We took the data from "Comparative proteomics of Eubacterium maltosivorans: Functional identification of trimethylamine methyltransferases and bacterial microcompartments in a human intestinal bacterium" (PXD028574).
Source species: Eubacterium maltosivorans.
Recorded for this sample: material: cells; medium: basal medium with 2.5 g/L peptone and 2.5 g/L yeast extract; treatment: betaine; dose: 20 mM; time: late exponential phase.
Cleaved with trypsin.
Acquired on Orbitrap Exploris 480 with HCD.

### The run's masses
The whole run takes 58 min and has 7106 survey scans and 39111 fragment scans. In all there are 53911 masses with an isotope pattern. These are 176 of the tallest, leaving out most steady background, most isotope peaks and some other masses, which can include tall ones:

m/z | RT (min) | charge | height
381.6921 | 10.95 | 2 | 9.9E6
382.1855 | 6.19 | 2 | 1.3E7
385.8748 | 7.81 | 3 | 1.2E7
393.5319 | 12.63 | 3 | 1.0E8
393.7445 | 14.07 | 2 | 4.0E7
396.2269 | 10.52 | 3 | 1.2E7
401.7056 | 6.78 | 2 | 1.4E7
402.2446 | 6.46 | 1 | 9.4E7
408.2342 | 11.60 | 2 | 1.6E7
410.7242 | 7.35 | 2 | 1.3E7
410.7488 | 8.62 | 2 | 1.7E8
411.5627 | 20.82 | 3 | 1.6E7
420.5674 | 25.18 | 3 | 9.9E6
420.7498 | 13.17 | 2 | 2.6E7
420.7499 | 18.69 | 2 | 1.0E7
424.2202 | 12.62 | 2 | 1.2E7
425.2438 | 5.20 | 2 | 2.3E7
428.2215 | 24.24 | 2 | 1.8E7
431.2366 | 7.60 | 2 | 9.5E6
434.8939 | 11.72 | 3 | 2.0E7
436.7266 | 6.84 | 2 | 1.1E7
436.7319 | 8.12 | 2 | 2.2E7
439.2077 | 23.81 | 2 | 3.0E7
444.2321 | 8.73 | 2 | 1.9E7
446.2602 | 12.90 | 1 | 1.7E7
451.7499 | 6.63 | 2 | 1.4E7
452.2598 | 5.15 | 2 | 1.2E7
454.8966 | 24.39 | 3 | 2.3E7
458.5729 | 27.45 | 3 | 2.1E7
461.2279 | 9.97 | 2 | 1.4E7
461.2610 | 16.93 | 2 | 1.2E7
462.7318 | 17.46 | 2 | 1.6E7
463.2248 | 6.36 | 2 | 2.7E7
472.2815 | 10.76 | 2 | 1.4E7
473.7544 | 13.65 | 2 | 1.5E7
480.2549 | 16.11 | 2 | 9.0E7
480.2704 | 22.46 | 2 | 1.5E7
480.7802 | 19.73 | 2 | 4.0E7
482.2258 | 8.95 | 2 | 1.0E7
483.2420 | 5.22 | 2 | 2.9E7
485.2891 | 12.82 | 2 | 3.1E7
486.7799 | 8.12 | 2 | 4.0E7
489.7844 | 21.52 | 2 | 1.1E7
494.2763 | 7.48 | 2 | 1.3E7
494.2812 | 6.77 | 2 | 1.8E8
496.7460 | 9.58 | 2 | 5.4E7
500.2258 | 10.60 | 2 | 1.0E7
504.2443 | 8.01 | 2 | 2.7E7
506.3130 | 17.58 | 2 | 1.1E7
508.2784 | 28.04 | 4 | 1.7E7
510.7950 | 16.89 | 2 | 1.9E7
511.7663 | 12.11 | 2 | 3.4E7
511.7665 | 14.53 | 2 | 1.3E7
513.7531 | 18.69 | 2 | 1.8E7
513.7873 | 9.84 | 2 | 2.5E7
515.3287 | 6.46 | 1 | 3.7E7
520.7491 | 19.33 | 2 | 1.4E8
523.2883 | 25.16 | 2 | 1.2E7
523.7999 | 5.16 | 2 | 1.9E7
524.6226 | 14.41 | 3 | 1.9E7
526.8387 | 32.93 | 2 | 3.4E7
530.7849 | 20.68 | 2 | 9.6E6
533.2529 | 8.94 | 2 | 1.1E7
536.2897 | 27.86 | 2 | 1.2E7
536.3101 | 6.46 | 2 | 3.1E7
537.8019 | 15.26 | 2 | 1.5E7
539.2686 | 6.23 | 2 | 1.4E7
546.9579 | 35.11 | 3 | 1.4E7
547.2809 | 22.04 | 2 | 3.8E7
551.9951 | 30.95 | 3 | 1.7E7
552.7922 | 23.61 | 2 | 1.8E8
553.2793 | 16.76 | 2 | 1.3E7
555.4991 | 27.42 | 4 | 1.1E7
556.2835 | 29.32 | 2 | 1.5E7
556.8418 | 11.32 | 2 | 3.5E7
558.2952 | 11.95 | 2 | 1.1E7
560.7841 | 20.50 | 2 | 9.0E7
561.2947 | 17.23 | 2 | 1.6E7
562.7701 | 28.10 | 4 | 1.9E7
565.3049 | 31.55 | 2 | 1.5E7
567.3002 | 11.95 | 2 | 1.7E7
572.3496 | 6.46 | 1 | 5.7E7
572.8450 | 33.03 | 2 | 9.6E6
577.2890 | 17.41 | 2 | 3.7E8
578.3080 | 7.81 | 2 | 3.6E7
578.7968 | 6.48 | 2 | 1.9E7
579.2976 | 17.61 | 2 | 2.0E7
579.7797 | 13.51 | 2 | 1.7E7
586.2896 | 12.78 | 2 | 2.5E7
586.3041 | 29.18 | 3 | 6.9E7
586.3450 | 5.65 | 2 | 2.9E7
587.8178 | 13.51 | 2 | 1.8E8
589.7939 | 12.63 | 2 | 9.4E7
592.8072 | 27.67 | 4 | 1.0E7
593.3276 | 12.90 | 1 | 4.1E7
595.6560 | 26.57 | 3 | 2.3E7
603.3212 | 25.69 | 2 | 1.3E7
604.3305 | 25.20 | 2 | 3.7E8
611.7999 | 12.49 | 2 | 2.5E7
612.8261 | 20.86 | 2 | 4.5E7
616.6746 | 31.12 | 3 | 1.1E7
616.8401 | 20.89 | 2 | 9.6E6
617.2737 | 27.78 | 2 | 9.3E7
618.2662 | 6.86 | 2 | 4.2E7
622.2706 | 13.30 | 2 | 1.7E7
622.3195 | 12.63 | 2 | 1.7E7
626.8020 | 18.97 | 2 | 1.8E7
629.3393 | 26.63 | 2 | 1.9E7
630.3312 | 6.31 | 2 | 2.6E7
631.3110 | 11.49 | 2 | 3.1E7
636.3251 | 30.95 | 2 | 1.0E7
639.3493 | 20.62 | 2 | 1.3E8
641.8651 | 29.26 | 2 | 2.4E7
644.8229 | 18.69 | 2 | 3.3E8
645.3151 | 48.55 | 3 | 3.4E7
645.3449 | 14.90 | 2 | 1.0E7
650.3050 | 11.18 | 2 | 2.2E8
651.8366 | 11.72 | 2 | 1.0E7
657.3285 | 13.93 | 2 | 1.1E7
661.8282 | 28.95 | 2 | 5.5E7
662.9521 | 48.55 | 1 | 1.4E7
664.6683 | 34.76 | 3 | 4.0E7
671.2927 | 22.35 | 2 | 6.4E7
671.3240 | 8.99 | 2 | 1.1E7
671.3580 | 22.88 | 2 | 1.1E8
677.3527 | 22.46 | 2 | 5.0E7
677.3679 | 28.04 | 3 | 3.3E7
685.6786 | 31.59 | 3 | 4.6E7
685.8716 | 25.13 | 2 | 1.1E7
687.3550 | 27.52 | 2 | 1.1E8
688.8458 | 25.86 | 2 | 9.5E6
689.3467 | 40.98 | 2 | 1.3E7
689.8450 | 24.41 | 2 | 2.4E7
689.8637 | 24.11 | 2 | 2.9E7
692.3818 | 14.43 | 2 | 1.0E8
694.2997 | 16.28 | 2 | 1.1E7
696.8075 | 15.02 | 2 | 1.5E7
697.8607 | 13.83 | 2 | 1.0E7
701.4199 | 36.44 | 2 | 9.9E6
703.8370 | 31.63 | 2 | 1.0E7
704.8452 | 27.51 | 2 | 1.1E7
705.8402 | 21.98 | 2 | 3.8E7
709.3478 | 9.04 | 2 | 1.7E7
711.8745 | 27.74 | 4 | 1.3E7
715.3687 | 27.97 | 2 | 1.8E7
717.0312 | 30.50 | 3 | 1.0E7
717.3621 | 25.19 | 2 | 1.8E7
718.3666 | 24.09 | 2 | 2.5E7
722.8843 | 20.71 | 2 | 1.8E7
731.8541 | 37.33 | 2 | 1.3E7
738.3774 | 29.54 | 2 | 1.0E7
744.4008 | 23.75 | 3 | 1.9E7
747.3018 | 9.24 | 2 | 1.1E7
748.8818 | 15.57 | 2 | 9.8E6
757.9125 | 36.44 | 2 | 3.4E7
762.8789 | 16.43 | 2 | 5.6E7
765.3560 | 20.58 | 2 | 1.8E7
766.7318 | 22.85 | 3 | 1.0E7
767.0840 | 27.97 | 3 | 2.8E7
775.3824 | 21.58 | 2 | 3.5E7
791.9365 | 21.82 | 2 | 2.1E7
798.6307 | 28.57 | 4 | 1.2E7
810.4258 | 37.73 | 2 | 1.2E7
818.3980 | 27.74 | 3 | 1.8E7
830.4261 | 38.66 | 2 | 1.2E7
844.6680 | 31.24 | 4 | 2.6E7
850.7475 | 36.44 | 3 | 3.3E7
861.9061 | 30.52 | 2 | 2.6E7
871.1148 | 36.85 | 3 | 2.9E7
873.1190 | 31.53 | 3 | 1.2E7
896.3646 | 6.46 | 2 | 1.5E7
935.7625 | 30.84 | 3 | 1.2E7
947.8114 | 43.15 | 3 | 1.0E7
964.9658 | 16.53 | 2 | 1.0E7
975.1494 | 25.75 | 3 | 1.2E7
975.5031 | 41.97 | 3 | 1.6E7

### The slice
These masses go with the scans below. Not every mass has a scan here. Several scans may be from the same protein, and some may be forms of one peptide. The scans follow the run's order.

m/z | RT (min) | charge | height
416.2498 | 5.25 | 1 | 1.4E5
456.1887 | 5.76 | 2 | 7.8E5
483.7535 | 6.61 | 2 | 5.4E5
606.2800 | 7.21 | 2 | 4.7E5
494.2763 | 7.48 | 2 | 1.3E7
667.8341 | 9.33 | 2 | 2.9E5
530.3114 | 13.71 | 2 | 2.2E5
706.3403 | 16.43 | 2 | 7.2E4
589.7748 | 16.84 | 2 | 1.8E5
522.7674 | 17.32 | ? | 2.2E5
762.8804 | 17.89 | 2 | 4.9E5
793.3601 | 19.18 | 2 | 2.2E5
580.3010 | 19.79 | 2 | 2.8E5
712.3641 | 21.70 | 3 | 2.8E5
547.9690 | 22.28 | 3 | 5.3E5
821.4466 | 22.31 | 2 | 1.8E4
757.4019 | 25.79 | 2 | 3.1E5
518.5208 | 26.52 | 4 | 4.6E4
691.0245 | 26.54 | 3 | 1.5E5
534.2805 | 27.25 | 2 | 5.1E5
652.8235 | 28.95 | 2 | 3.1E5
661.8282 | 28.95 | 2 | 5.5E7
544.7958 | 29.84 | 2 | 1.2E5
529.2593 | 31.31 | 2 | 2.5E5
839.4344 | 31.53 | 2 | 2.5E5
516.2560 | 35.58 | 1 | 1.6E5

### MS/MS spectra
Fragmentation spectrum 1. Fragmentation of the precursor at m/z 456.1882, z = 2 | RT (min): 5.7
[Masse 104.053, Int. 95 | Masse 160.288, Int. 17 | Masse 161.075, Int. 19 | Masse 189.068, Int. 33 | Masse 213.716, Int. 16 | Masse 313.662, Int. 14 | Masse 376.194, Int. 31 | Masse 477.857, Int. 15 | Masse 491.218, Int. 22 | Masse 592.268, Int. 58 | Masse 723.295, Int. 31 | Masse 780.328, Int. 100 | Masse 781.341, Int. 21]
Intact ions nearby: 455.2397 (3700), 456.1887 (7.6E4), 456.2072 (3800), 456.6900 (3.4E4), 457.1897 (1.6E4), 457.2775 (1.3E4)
What each peak is: {"y7": 780.328, "M immonium": 104.053, "y5": 592.268, "b2": 189.068, "y3": 376.194, "y6": 723.295, "y4": 491.218, "a2": 161.075}
Sequences that fit:
  MGMTDSNR 0.99

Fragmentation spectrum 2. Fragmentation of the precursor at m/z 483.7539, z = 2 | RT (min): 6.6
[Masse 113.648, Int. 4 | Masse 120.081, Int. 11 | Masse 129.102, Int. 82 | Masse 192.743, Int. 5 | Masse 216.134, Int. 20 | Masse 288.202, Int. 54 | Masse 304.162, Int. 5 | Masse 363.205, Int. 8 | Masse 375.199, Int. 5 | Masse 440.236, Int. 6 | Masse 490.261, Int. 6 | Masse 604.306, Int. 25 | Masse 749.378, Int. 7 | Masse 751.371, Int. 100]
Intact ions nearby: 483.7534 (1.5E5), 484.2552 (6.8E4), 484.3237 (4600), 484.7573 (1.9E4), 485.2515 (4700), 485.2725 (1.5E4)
What each peak is: {"y6": 751.371, "y2": 288.202, "y5": 604.306, "b2": 216.134, "F immonium": 120.081, "b3": 363.205, "y4": 490.261, "y7++": 440.236}
Sequences that fit:
  SKFNSDIR 0.99

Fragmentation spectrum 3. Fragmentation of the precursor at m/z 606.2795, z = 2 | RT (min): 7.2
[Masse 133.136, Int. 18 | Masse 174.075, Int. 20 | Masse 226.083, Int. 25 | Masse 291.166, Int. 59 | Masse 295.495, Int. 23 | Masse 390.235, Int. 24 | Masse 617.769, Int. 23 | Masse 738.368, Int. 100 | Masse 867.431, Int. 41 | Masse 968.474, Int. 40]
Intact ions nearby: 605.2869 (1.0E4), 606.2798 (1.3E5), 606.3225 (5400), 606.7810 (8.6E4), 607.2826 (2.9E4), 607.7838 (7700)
What each peak is: {"y8": 738.368, "y3": 291.166, "y9": 867.431, "y10": 968.474, "b2-H2O": 226.083, "y4": 390.235}
Sequences that fit:
  ENTEGGYAVGSK 0.90

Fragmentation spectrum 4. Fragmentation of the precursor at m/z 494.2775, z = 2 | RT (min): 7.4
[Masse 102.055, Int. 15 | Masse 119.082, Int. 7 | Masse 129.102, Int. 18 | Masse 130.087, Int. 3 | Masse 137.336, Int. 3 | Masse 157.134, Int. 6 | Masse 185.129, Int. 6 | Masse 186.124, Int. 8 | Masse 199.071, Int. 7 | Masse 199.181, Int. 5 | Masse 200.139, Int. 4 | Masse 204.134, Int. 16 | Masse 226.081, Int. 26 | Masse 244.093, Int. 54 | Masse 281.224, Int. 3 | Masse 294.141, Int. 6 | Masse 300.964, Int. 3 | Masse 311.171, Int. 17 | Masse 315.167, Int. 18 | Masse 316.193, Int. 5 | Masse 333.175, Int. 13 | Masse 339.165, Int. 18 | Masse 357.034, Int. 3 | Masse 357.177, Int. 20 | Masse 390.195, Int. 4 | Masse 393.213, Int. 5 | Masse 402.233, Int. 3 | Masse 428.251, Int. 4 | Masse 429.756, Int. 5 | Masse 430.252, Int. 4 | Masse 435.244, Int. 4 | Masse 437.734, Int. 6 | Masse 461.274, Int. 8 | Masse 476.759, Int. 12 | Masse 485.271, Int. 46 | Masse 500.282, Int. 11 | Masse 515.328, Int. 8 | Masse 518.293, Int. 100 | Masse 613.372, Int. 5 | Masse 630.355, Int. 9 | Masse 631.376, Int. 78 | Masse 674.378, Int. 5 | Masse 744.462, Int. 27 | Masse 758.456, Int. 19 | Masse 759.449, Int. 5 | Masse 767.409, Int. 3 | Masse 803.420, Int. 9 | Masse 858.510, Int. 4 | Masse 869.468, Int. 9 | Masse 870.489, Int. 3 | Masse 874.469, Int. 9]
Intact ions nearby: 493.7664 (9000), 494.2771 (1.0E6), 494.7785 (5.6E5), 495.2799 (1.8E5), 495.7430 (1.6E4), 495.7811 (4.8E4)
What each peak is: {"y5": 518.293, "y6": 631.376, "b2": 244.093, "parent-H2O++": 485.271, "y7": 744.462, "b2-H2O": 226.081, "b3": 357.177, "y1-H2O": 129.102, "y3-H2O": 315.167, "b3-H2O": 339.165, "y2": 204.134, "a1": 102.055, "y3": 333.175, "y5-H2O": 500.282, "y4": 461.274, "y2-H2O": 186.124, "y8++": 429.756, "y6++": 316.193, "y6-H2O": 613.372, "internal-LGKE": 428.251, "y8": 858.510, "y1-NH3": 130.087}
Sequences that fit:
  ENLLGKEGK 0.99

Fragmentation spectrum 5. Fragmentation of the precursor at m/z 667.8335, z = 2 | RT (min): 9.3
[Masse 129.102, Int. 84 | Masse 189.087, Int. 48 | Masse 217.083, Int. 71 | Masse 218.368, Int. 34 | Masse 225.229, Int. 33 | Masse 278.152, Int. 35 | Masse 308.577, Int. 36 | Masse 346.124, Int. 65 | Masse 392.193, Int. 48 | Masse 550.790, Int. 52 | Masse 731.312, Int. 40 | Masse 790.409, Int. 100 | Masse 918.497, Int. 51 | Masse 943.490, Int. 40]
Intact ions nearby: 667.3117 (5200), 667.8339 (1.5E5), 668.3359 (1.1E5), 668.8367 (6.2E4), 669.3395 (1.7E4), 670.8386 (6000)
What each peak is: {"y7": 790.409, "y1-H2O": 129.102, "b2": 217.083, "b3": 346.124, "y10-H2O++": 550.790, "y8": 918.497, "y3": 392.193, "a2": 189.087, "b9": 943.490, "b7": 731.312, "y2": 278.152}
Sequences that fit:
  SEEAKGEIVNMK 0.99

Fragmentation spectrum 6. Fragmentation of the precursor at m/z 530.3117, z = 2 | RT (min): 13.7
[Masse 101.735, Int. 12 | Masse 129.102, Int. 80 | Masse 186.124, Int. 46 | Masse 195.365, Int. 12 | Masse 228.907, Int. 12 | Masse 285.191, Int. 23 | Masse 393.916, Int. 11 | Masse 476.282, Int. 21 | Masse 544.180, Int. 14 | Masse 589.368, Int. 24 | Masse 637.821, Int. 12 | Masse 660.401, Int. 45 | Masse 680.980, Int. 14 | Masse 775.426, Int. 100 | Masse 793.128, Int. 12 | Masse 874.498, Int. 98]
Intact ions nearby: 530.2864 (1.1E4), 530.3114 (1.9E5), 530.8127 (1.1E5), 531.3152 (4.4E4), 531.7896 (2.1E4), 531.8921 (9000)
What each peak is: {"y7": 775.426, "y8": 874.498, "b2": 186.124, "y6": 660.401, "y5": 589.368, "b3": 285.191, "y4": 476.282}
Sequences that fit:
  GKVDALSLTR 0.99

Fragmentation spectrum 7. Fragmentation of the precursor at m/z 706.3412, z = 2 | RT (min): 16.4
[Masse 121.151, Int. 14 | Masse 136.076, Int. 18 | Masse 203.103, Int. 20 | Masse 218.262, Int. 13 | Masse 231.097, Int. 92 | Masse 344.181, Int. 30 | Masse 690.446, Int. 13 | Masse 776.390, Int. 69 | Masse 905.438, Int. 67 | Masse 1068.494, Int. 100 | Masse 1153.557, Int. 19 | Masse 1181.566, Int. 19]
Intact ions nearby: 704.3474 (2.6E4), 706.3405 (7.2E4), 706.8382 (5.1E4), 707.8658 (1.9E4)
What each peak is: {"y9": 1068.494, "b2": 231.097, "y7": 776.390, "y8": 905.438, "b3": 344.181, "a2": 203.103, "Y immonium": 136.076}
Sequences that fit:
  TEIYEGTSEVQR 0.90

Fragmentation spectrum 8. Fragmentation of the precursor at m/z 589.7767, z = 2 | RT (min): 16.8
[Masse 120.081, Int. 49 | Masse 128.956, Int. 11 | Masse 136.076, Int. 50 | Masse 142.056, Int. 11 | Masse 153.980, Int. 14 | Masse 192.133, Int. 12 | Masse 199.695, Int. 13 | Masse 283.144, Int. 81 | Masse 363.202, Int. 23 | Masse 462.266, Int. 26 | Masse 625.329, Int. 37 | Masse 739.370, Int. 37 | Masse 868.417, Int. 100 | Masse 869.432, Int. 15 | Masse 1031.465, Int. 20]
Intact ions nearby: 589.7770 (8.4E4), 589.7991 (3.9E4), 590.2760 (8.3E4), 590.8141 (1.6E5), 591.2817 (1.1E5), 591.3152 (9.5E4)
What each peak is: {"y7": 868.417, "a2": 283.144, "Y immonium": 136.076, "F immonium": 120.081, "y6": 739.370, "y5": 625.329, "y4": 462.266, "y3": 363.202, "y8": 1031.465}
Sequences that fit:
  FYENYVSTR 0.99

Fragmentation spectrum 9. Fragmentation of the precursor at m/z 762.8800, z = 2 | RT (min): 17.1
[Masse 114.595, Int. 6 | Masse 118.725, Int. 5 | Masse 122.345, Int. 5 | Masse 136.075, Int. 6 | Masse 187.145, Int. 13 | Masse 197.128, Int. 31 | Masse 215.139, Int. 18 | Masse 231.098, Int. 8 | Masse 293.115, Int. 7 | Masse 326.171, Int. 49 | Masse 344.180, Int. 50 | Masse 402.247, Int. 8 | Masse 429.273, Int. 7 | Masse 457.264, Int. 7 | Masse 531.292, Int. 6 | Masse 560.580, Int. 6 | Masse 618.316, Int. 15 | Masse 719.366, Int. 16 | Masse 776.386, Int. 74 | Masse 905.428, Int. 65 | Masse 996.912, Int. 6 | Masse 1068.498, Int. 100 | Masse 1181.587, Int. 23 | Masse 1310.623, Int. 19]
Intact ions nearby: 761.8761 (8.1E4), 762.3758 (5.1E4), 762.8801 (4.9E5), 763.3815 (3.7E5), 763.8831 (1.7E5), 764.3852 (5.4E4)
Relative to scan 7, the neutral mass is about 113.08 Da heavier. Recurring here: scan 7's y7, y8 and y9. Moved by the same mass: that scan's b2 to 344.180 (b3 here), b3 to 457.264 (b4 here).
What each peak is: {"y9": 1068.498, "y7": 776.386, "y8": 905.428, "b3": 344.180, "b3-H2O": 326.171, "b2-H2O": 197.128, "y10": 1181.587, "y11": 1310.623, "b2": 215.139, "y6": 719.366, "y5": 618.316, "a2": 187.145, "y3": 402.247, "internal-TE": 231.098, "a4": 429.273, "b4": 457.264, "internal-YE": 293.115, "Y immonium": 136.075, "y4": 531.292}
Sequences that fit:
  ITEIYEGTSEVQR 0.99

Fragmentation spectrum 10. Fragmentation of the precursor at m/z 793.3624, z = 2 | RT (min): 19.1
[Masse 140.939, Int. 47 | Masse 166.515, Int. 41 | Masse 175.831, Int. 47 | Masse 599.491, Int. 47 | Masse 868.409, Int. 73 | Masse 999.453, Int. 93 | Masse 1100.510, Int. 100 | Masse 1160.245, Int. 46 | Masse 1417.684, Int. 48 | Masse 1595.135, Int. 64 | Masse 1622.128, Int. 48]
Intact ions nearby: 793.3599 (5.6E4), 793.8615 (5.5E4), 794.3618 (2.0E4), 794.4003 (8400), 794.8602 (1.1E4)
What each peak is: {"y9": 1100.510, "y8": 999.453, "y7": 868.409}
Sequences that fit:
  ELNETMSQSDYIR 0.90

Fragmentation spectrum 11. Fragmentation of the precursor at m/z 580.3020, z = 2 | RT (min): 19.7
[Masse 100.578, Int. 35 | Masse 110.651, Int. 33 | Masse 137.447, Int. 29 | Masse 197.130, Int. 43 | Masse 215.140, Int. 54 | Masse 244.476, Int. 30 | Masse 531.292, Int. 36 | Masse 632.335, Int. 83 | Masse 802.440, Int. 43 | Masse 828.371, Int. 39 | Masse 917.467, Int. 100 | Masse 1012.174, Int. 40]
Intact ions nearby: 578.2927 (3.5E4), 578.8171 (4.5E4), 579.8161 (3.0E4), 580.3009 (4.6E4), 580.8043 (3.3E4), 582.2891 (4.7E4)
What each peak is: {"y8": 917.467, "y5": 632.335, "a2": 215.140, "y7": 802.440, "y4": 531.292}
Sequences that fit:
  EIDGLTIENR 0.90

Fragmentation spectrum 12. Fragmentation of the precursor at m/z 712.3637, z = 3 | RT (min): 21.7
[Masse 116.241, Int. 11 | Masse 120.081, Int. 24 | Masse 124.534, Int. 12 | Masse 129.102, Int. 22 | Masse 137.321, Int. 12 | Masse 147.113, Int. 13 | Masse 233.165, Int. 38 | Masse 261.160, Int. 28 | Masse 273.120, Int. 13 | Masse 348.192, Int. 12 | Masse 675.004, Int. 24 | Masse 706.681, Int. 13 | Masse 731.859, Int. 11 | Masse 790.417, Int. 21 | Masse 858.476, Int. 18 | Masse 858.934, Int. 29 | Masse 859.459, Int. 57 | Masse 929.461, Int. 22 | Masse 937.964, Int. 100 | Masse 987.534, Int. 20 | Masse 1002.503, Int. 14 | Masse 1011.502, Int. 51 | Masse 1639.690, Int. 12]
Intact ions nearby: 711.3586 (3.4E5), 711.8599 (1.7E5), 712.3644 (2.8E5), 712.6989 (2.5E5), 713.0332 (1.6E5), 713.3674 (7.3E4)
What each peak is: {"y17++": 937.964, "y18++": 1011.502, "a2": 233.165, "y15++": 858.934, "b2": 261.160, "F immonium": 120.081, "y1-H2O": 129.102, "b17++": 929.461, "y7": 790.417, "y18-H2O++": 1002.503, "parent-NH3+++": 706.681, "y1": 147.113, "b3": 348.192}
Sequences that fit:
  IFSAPERSEEAKGEIVNMK 0.90

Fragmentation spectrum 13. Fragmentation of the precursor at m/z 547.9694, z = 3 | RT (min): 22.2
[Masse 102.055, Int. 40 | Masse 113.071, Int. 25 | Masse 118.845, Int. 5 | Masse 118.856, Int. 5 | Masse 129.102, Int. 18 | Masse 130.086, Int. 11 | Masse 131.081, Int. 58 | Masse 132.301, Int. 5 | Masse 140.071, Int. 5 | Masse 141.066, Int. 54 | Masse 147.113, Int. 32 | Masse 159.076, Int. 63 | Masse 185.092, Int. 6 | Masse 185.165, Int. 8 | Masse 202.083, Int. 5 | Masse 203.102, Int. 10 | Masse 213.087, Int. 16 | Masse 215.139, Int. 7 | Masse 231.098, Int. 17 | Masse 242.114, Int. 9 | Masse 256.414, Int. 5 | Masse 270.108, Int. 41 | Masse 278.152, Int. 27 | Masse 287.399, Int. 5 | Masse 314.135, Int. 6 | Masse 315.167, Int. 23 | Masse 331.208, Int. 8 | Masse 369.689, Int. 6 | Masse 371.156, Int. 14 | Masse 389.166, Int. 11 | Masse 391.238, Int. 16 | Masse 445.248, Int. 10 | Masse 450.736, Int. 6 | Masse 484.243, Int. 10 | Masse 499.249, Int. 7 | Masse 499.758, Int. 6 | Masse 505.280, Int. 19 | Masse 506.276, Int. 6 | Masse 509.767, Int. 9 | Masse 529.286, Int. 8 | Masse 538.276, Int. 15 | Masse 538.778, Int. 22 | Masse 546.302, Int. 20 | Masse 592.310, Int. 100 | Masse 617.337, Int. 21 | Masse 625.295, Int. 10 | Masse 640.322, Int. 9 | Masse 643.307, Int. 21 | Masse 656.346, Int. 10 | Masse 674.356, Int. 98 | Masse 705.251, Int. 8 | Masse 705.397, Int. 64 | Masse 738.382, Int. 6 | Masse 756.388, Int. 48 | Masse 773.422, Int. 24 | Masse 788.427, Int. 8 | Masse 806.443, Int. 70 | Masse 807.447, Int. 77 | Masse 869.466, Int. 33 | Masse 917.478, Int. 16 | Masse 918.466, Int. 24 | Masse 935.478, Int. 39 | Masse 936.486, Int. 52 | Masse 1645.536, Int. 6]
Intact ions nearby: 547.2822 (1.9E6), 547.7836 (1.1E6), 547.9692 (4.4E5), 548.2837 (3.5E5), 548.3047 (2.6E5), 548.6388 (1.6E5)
What each peak is: {"y7": 674.356, "b7": 756.388, "E immonium": 102.055, "b8": 869.466, "y8": 773.422, "internal-TNV": 315.167, "y6": 617.337, "b6": 643.307, "y5": 546.302, "y4": 445.248, "b13++": 656.346, "b6-H2O": 625.295, "y3": 331.208, "b7-H2O++": 369.689, "b7-H2O": 738.382}
Sequences that fit:
  KENPSSILVGATNVGR 0.99
Probable co-eluting peptide: GTETLSNLMK (2+), giving y1 147.113, b2 159.076, y2 278.152, b4 389.166, y3 391.238, y4 505.280, y5 592.310, y6 705.397, y7 806.443, y8 935.478

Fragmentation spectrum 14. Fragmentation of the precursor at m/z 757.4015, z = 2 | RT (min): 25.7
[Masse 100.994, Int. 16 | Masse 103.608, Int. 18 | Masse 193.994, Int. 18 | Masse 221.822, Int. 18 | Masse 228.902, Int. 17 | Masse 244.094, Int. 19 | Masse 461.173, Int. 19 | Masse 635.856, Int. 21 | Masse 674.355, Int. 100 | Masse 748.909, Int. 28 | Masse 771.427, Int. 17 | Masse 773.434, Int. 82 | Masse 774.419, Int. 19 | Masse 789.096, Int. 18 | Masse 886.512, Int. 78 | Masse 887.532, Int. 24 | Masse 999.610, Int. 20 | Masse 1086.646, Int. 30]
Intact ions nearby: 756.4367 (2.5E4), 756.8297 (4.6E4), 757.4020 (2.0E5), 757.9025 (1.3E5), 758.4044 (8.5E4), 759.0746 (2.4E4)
What each peak is: {"y7": 674.355, "y8": 773.434, "y9": 886.512, "y11": 1086.646, "y13++": 635.856, "y10": 999.610, "b2": 244.094}
Sequences that fit:
  ENPSSILVGATNVGR 0.90

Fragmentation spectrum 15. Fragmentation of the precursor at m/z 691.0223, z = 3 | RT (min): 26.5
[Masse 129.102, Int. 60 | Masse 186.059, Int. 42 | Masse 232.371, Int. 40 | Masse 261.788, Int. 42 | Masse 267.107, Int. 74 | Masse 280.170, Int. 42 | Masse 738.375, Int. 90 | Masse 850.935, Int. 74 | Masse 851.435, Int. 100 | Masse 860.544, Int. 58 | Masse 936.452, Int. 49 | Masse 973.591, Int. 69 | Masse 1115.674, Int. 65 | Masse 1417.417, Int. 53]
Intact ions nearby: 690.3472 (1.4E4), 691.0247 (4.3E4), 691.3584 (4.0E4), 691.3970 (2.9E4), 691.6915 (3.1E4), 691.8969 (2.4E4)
What each peak is: {"y14++ 13C": 851.435, "y12++": 738.375, "y14++": 850.935, "y16++": 936.452, "y4++": 280.170}
Sequences that fit:
  KAGNPQPLYEEIGDIRDR 0.60
  anything else 0.40

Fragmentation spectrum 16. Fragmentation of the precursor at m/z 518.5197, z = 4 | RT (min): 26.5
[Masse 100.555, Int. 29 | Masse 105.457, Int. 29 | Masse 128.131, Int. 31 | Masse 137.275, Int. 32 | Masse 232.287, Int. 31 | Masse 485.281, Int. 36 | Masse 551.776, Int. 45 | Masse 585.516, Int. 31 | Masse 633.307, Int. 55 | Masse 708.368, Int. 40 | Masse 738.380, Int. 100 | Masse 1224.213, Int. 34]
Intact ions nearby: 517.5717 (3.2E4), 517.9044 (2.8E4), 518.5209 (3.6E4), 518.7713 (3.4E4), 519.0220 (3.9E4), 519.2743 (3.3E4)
What each peak is: {"y12++": 738.380, "y10++": 633.307, "y9++": 551.776}
Sequences that fit:
  KAGNPQPLYEEIGDIRDR 0.60
  anything else 0.40

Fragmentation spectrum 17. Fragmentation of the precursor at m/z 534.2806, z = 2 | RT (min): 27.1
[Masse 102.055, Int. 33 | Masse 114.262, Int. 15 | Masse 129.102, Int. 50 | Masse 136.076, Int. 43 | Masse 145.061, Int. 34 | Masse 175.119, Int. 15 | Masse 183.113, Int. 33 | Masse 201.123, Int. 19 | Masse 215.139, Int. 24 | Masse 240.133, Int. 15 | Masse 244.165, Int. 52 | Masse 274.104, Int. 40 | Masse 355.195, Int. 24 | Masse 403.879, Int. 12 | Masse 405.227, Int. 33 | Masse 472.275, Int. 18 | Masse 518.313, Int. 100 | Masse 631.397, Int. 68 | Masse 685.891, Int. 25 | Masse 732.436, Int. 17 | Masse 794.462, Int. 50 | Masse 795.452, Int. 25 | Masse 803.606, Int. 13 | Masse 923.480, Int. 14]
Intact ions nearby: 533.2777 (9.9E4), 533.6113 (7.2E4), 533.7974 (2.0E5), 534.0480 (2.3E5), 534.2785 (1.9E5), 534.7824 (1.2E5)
What each peak is: {"y4": 518.313, "y5": 631.397, "y6": 794.462, "Y immonium": 136.076, "b3": 274.104, "b2": 145.061, "E immonium": 102.055, "y3": 405.227, "y1": 175.119}
Sequences that fit:
  SGEYLLMVR 0.99

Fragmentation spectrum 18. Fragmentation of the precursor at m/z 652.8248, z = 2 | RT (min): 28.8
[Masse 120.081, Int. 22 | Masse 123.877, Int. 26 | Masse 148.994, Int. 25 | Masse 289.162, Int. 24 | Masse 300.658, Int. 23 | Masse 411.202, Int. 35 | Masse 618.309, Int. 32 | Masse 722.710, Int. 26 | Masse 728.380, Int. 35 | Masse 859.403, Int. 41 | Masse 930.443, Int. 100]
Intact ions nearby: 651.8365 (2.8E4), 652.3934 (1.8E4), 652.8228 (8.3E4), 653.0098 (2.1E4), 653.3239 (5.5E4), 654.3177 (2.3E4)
What each peak is: {"y9": 930.443, "y8": 859.403, "y3": 289.162, "y6++": 300.658, "F immonium": 120.081}
Sequences that fit:
  GFGIAMQT[-18.0106]LDGGR 0.25
  GFGIAMQTLD[-18.0106]GGR 0.10
  anything else 0.65

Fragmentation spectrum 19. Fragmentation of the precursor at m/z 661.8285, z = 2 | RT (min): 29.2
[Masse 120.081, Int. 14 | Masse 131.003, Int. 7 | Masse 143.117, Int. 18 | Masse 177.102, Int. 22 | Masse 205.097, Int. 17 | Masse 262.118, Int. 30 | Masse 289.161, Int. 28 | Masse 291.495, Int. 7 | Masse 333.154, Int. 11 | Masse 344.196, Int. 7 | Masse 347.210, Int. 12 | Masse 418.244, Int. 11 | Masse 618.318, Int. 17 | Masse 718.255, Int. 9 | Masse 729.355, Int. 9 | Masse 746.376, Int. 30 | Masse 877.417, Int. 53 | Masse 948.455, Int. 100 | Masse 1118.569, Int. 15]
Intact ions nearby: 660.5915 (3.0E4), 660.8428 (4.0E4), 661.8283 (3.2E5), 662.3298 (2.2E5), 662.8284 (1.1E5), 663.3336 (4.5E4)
What each peak is: {"y9": 948.455, "y8": 877.417, "b3": 262.118, "y7": 746.376, "y3": 289.161, "a2": 177.102, "b2": 205.097, "y6": 618.318, "y11": 1118.569, "F immonium": 120.081, "y7-NH3": 729.355}
Sequences that fit:
  GFGIAMQTLDGGR 0.99

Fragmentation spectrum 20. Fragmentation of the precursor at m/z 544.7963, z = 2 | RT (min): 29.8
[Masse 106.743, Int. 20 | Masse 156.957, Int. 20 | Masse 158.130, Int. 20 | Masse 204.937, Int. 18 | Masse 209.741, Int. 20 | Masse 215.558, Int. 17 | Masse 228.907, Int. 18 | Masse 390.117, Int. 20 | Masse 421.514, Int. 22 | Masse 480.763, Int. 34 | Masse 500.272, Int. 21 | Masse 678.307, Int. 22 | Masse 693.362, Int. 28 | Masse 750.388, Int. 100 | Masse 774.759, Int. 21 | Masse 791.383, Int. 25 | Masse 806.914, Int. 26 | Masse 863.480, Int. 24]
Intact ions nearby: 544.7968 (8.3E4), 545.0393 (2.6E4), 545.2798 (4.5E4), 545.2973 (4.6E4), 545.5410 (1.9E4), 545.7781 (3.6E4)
What each peak is: {"y7": 750.388, "y9++": 480.763, "y6": 693.362, "y8": 863.480, "y10-H2O++": 500.272}
Sequences that fit:
  AGPLGNFLSGR 0.90

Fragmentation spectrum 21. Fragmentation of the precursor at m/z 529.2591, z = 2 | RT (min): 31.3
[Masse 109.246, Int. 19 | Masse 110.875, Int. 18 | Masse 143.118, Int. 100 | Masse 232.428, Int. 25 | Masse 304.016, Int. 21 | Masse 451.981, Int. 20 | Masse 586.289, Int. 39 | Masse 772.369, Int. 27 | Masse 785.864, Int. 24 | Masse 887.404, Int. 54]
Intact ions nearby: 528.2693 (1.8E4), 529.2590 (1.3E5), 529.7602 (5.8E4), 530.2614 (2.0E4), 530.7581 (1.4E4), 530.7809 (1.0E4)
What each peak is: {"a2": 143.118, "y6": 887.404, "y4": 586.289, "y5": 772.369}
Sequences that fit:
  GIDWTFYR 0.90

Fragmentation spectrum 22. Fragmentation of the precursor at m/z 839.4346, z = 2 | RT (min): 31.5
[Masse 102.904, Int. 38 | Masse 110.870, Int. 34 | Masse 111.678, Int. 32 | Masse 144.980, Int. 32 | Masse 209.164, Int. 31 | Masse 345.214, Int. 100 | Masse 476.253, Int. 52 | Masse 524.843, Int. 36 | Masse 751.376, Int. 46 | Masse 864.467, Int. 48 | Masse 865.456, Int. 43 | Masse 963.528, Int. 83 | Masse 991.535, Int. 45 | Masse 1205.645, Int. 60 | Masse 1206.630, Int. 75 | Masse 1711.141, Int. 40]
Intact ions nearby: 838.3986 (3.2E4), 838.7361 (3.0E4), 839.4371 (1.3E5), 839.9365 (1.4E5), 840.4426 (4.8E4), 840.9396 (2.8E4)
What each peak is: {"y3": 345.214, "y8": 963.528, "y10": 1205.645, "y4": 476.253, "y7": 864.467, "y6": 751.376}
Sequences that fit:
  GSGSAINQVLFQMPTK 0.90

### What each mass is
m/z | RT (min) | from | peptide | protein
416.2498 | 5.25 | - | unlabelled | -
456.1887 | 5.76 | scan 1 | MGMTDSNR | DUF4445 domain-containing protein (A0A4P9CCF3)
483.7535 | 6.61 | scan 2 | SKFNSDIR | Serine protease (A0A4P9CAU1)
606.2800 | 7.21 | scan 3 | ENTEGGYAVGSK | Isocitrate/isopropylmalate dehydrogenase family protein (A0A4P9C3U4)
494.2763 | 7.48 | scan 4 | ENLLGKEGK | Acyl-CoA dehydrogenase (A0A4P9CAK9)
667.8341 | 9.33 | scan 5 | SEEAKGEIVNMK | Electron transfer flavoprotein subunit alpha (A0A4P9C4F4)
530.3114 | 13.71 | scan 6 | GKVDALSLTR | DUF4445 domain-containing protein (A0A4P9CCF3)
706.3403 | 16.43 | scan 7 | TEIYEGTSEVQR | Acyl-CoA dehydrogenase (A0A4P9CAK9)
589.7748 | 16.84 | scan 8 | FYENYVSTR | Trimethylamine methyltransferase (A0A4P9C9T2)
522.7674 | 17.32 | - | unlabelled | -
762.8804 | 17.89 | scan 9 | ITEIYEGTSEVQR | Acyl-CoA dehydrogenase (A0A4P9CAK9)
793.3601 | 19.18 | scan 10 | ELNETMSQSDYIR | Serine protease (A0A4P9CAU1)
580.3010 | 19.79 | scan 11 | EIDGLTIENR | Isocitrate/isopropylmalate dehydrogenase family protein (A0A4P9C3U4)
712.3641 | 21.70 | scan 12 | IFSAPERSEEAKGEIVNMK | Electron transfer flavoprotein subunit alpha (A0A4P9C4F4)
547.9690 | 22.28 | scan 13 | KENPSSILVGATNVGR | Electron transfer flavoprotein subunit alpha (A0A4P9C4F4)
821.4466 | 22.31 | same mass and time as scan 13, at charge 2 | KENPSSILVGATNVGR | Electron transfer flavoprotein subunit alpha (A0A4P9C4F4)
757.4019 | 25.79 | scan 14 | ENPSSILVGATNVGR | Electron transfer flavoprotein subunit alpha (A0A4P9C4F4)
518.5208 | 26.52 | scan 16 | KAGNPQPLYEEIGDIRDR (uncertain) | Trimethylamine methyltransferase (A0A4P9C9T2), if the peptide is right
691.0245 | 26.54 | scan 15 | KAGNPQPLYEEIGDIRDR (uncertain) | Trimethylamine methyltransferase (A0A4P9C9T2), if the peptide is right
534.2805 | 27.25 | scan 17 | SGEYLLMVR | FAD/NAD(P)-binding oxidoreductase (A0A4P9CA88)
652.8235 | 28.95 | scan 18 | GFGIAMQT[-18.0106]LDGGR (only a guess) | Acyl-CoA dehydrogenase (A0A4P9CAK9), if the peptide is right
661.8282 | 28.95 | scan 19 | GFGIAMQTLDGGR | Acyl-CoA dehydrogenase (A0A4P9CAK9)
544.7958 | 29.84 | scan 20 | AGPLGNFLSGR | Trimethylamine methyltransferase (A0A4P9C9T2)
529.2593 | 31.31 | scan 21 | GIDWTFYR | Isocitrate/isopropylmalate dehydrogenase family protein (A0A4P9C3U4)
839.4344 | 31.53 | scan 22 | GSGSAINQVLFQMPTK | FAD/NAD(P)-binding oxidoreductase (A0A4P9CA88)
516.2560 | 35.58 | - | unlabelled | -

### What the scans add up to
- Scans 1 and 6: 2 peptides of DUF4445 domain-containing protein (CPZ25_018680, A0A4P9CCF3). These scans cover residues 55-64 and 124-131 of its 641 residues.
- Scans 2 and 10: 2 peptides of Serine protease (CPZ25_006920, A0A4P9CAU1). These scans cover residues 10-22 and 101-108 of its 296 residues.
- Scans 3, 11 and 21: 3 peptides of Isocitrate/isopropylmalate dehydrogenase family protein (CPZ25_000985, A0A4P9C3U4). These scans cover residues 84-93 and 157-176 of its 401 residues.
- Scans 4, 7, 9 and 19: 4 peptides of Acyl-CoA dehydrogenase (CPZ25_015210, A0A4P9CAK9). These scans cover residues 222-243 and 358-370 of its 379 residues. Scan 18 may belong here too.
- Scans 5, 12, 13 and 14: 4 peptides of Electron transfer flavoprotein subunit alpha (CPZ25_002240, A0A4P9C4F4). These scans cover residues 157-172 and 232-250 of its 407 residues.
- Scans 8 and 20: 2 peptides of Trimethylamine methyltransferase (CPZ25_013745, A0A4P9C9T2). These scans cover residues 7-15 and 405-415 of its 485 residues. Scans 15 and 16 may belong here too.
- Scans 17 and 22: 2 peptides of FAD/NAD(P)-binding oxidoreductase (CPZ25_014625, A0A4P9CA88). These scans cover residues 223-247 of its 489 residues.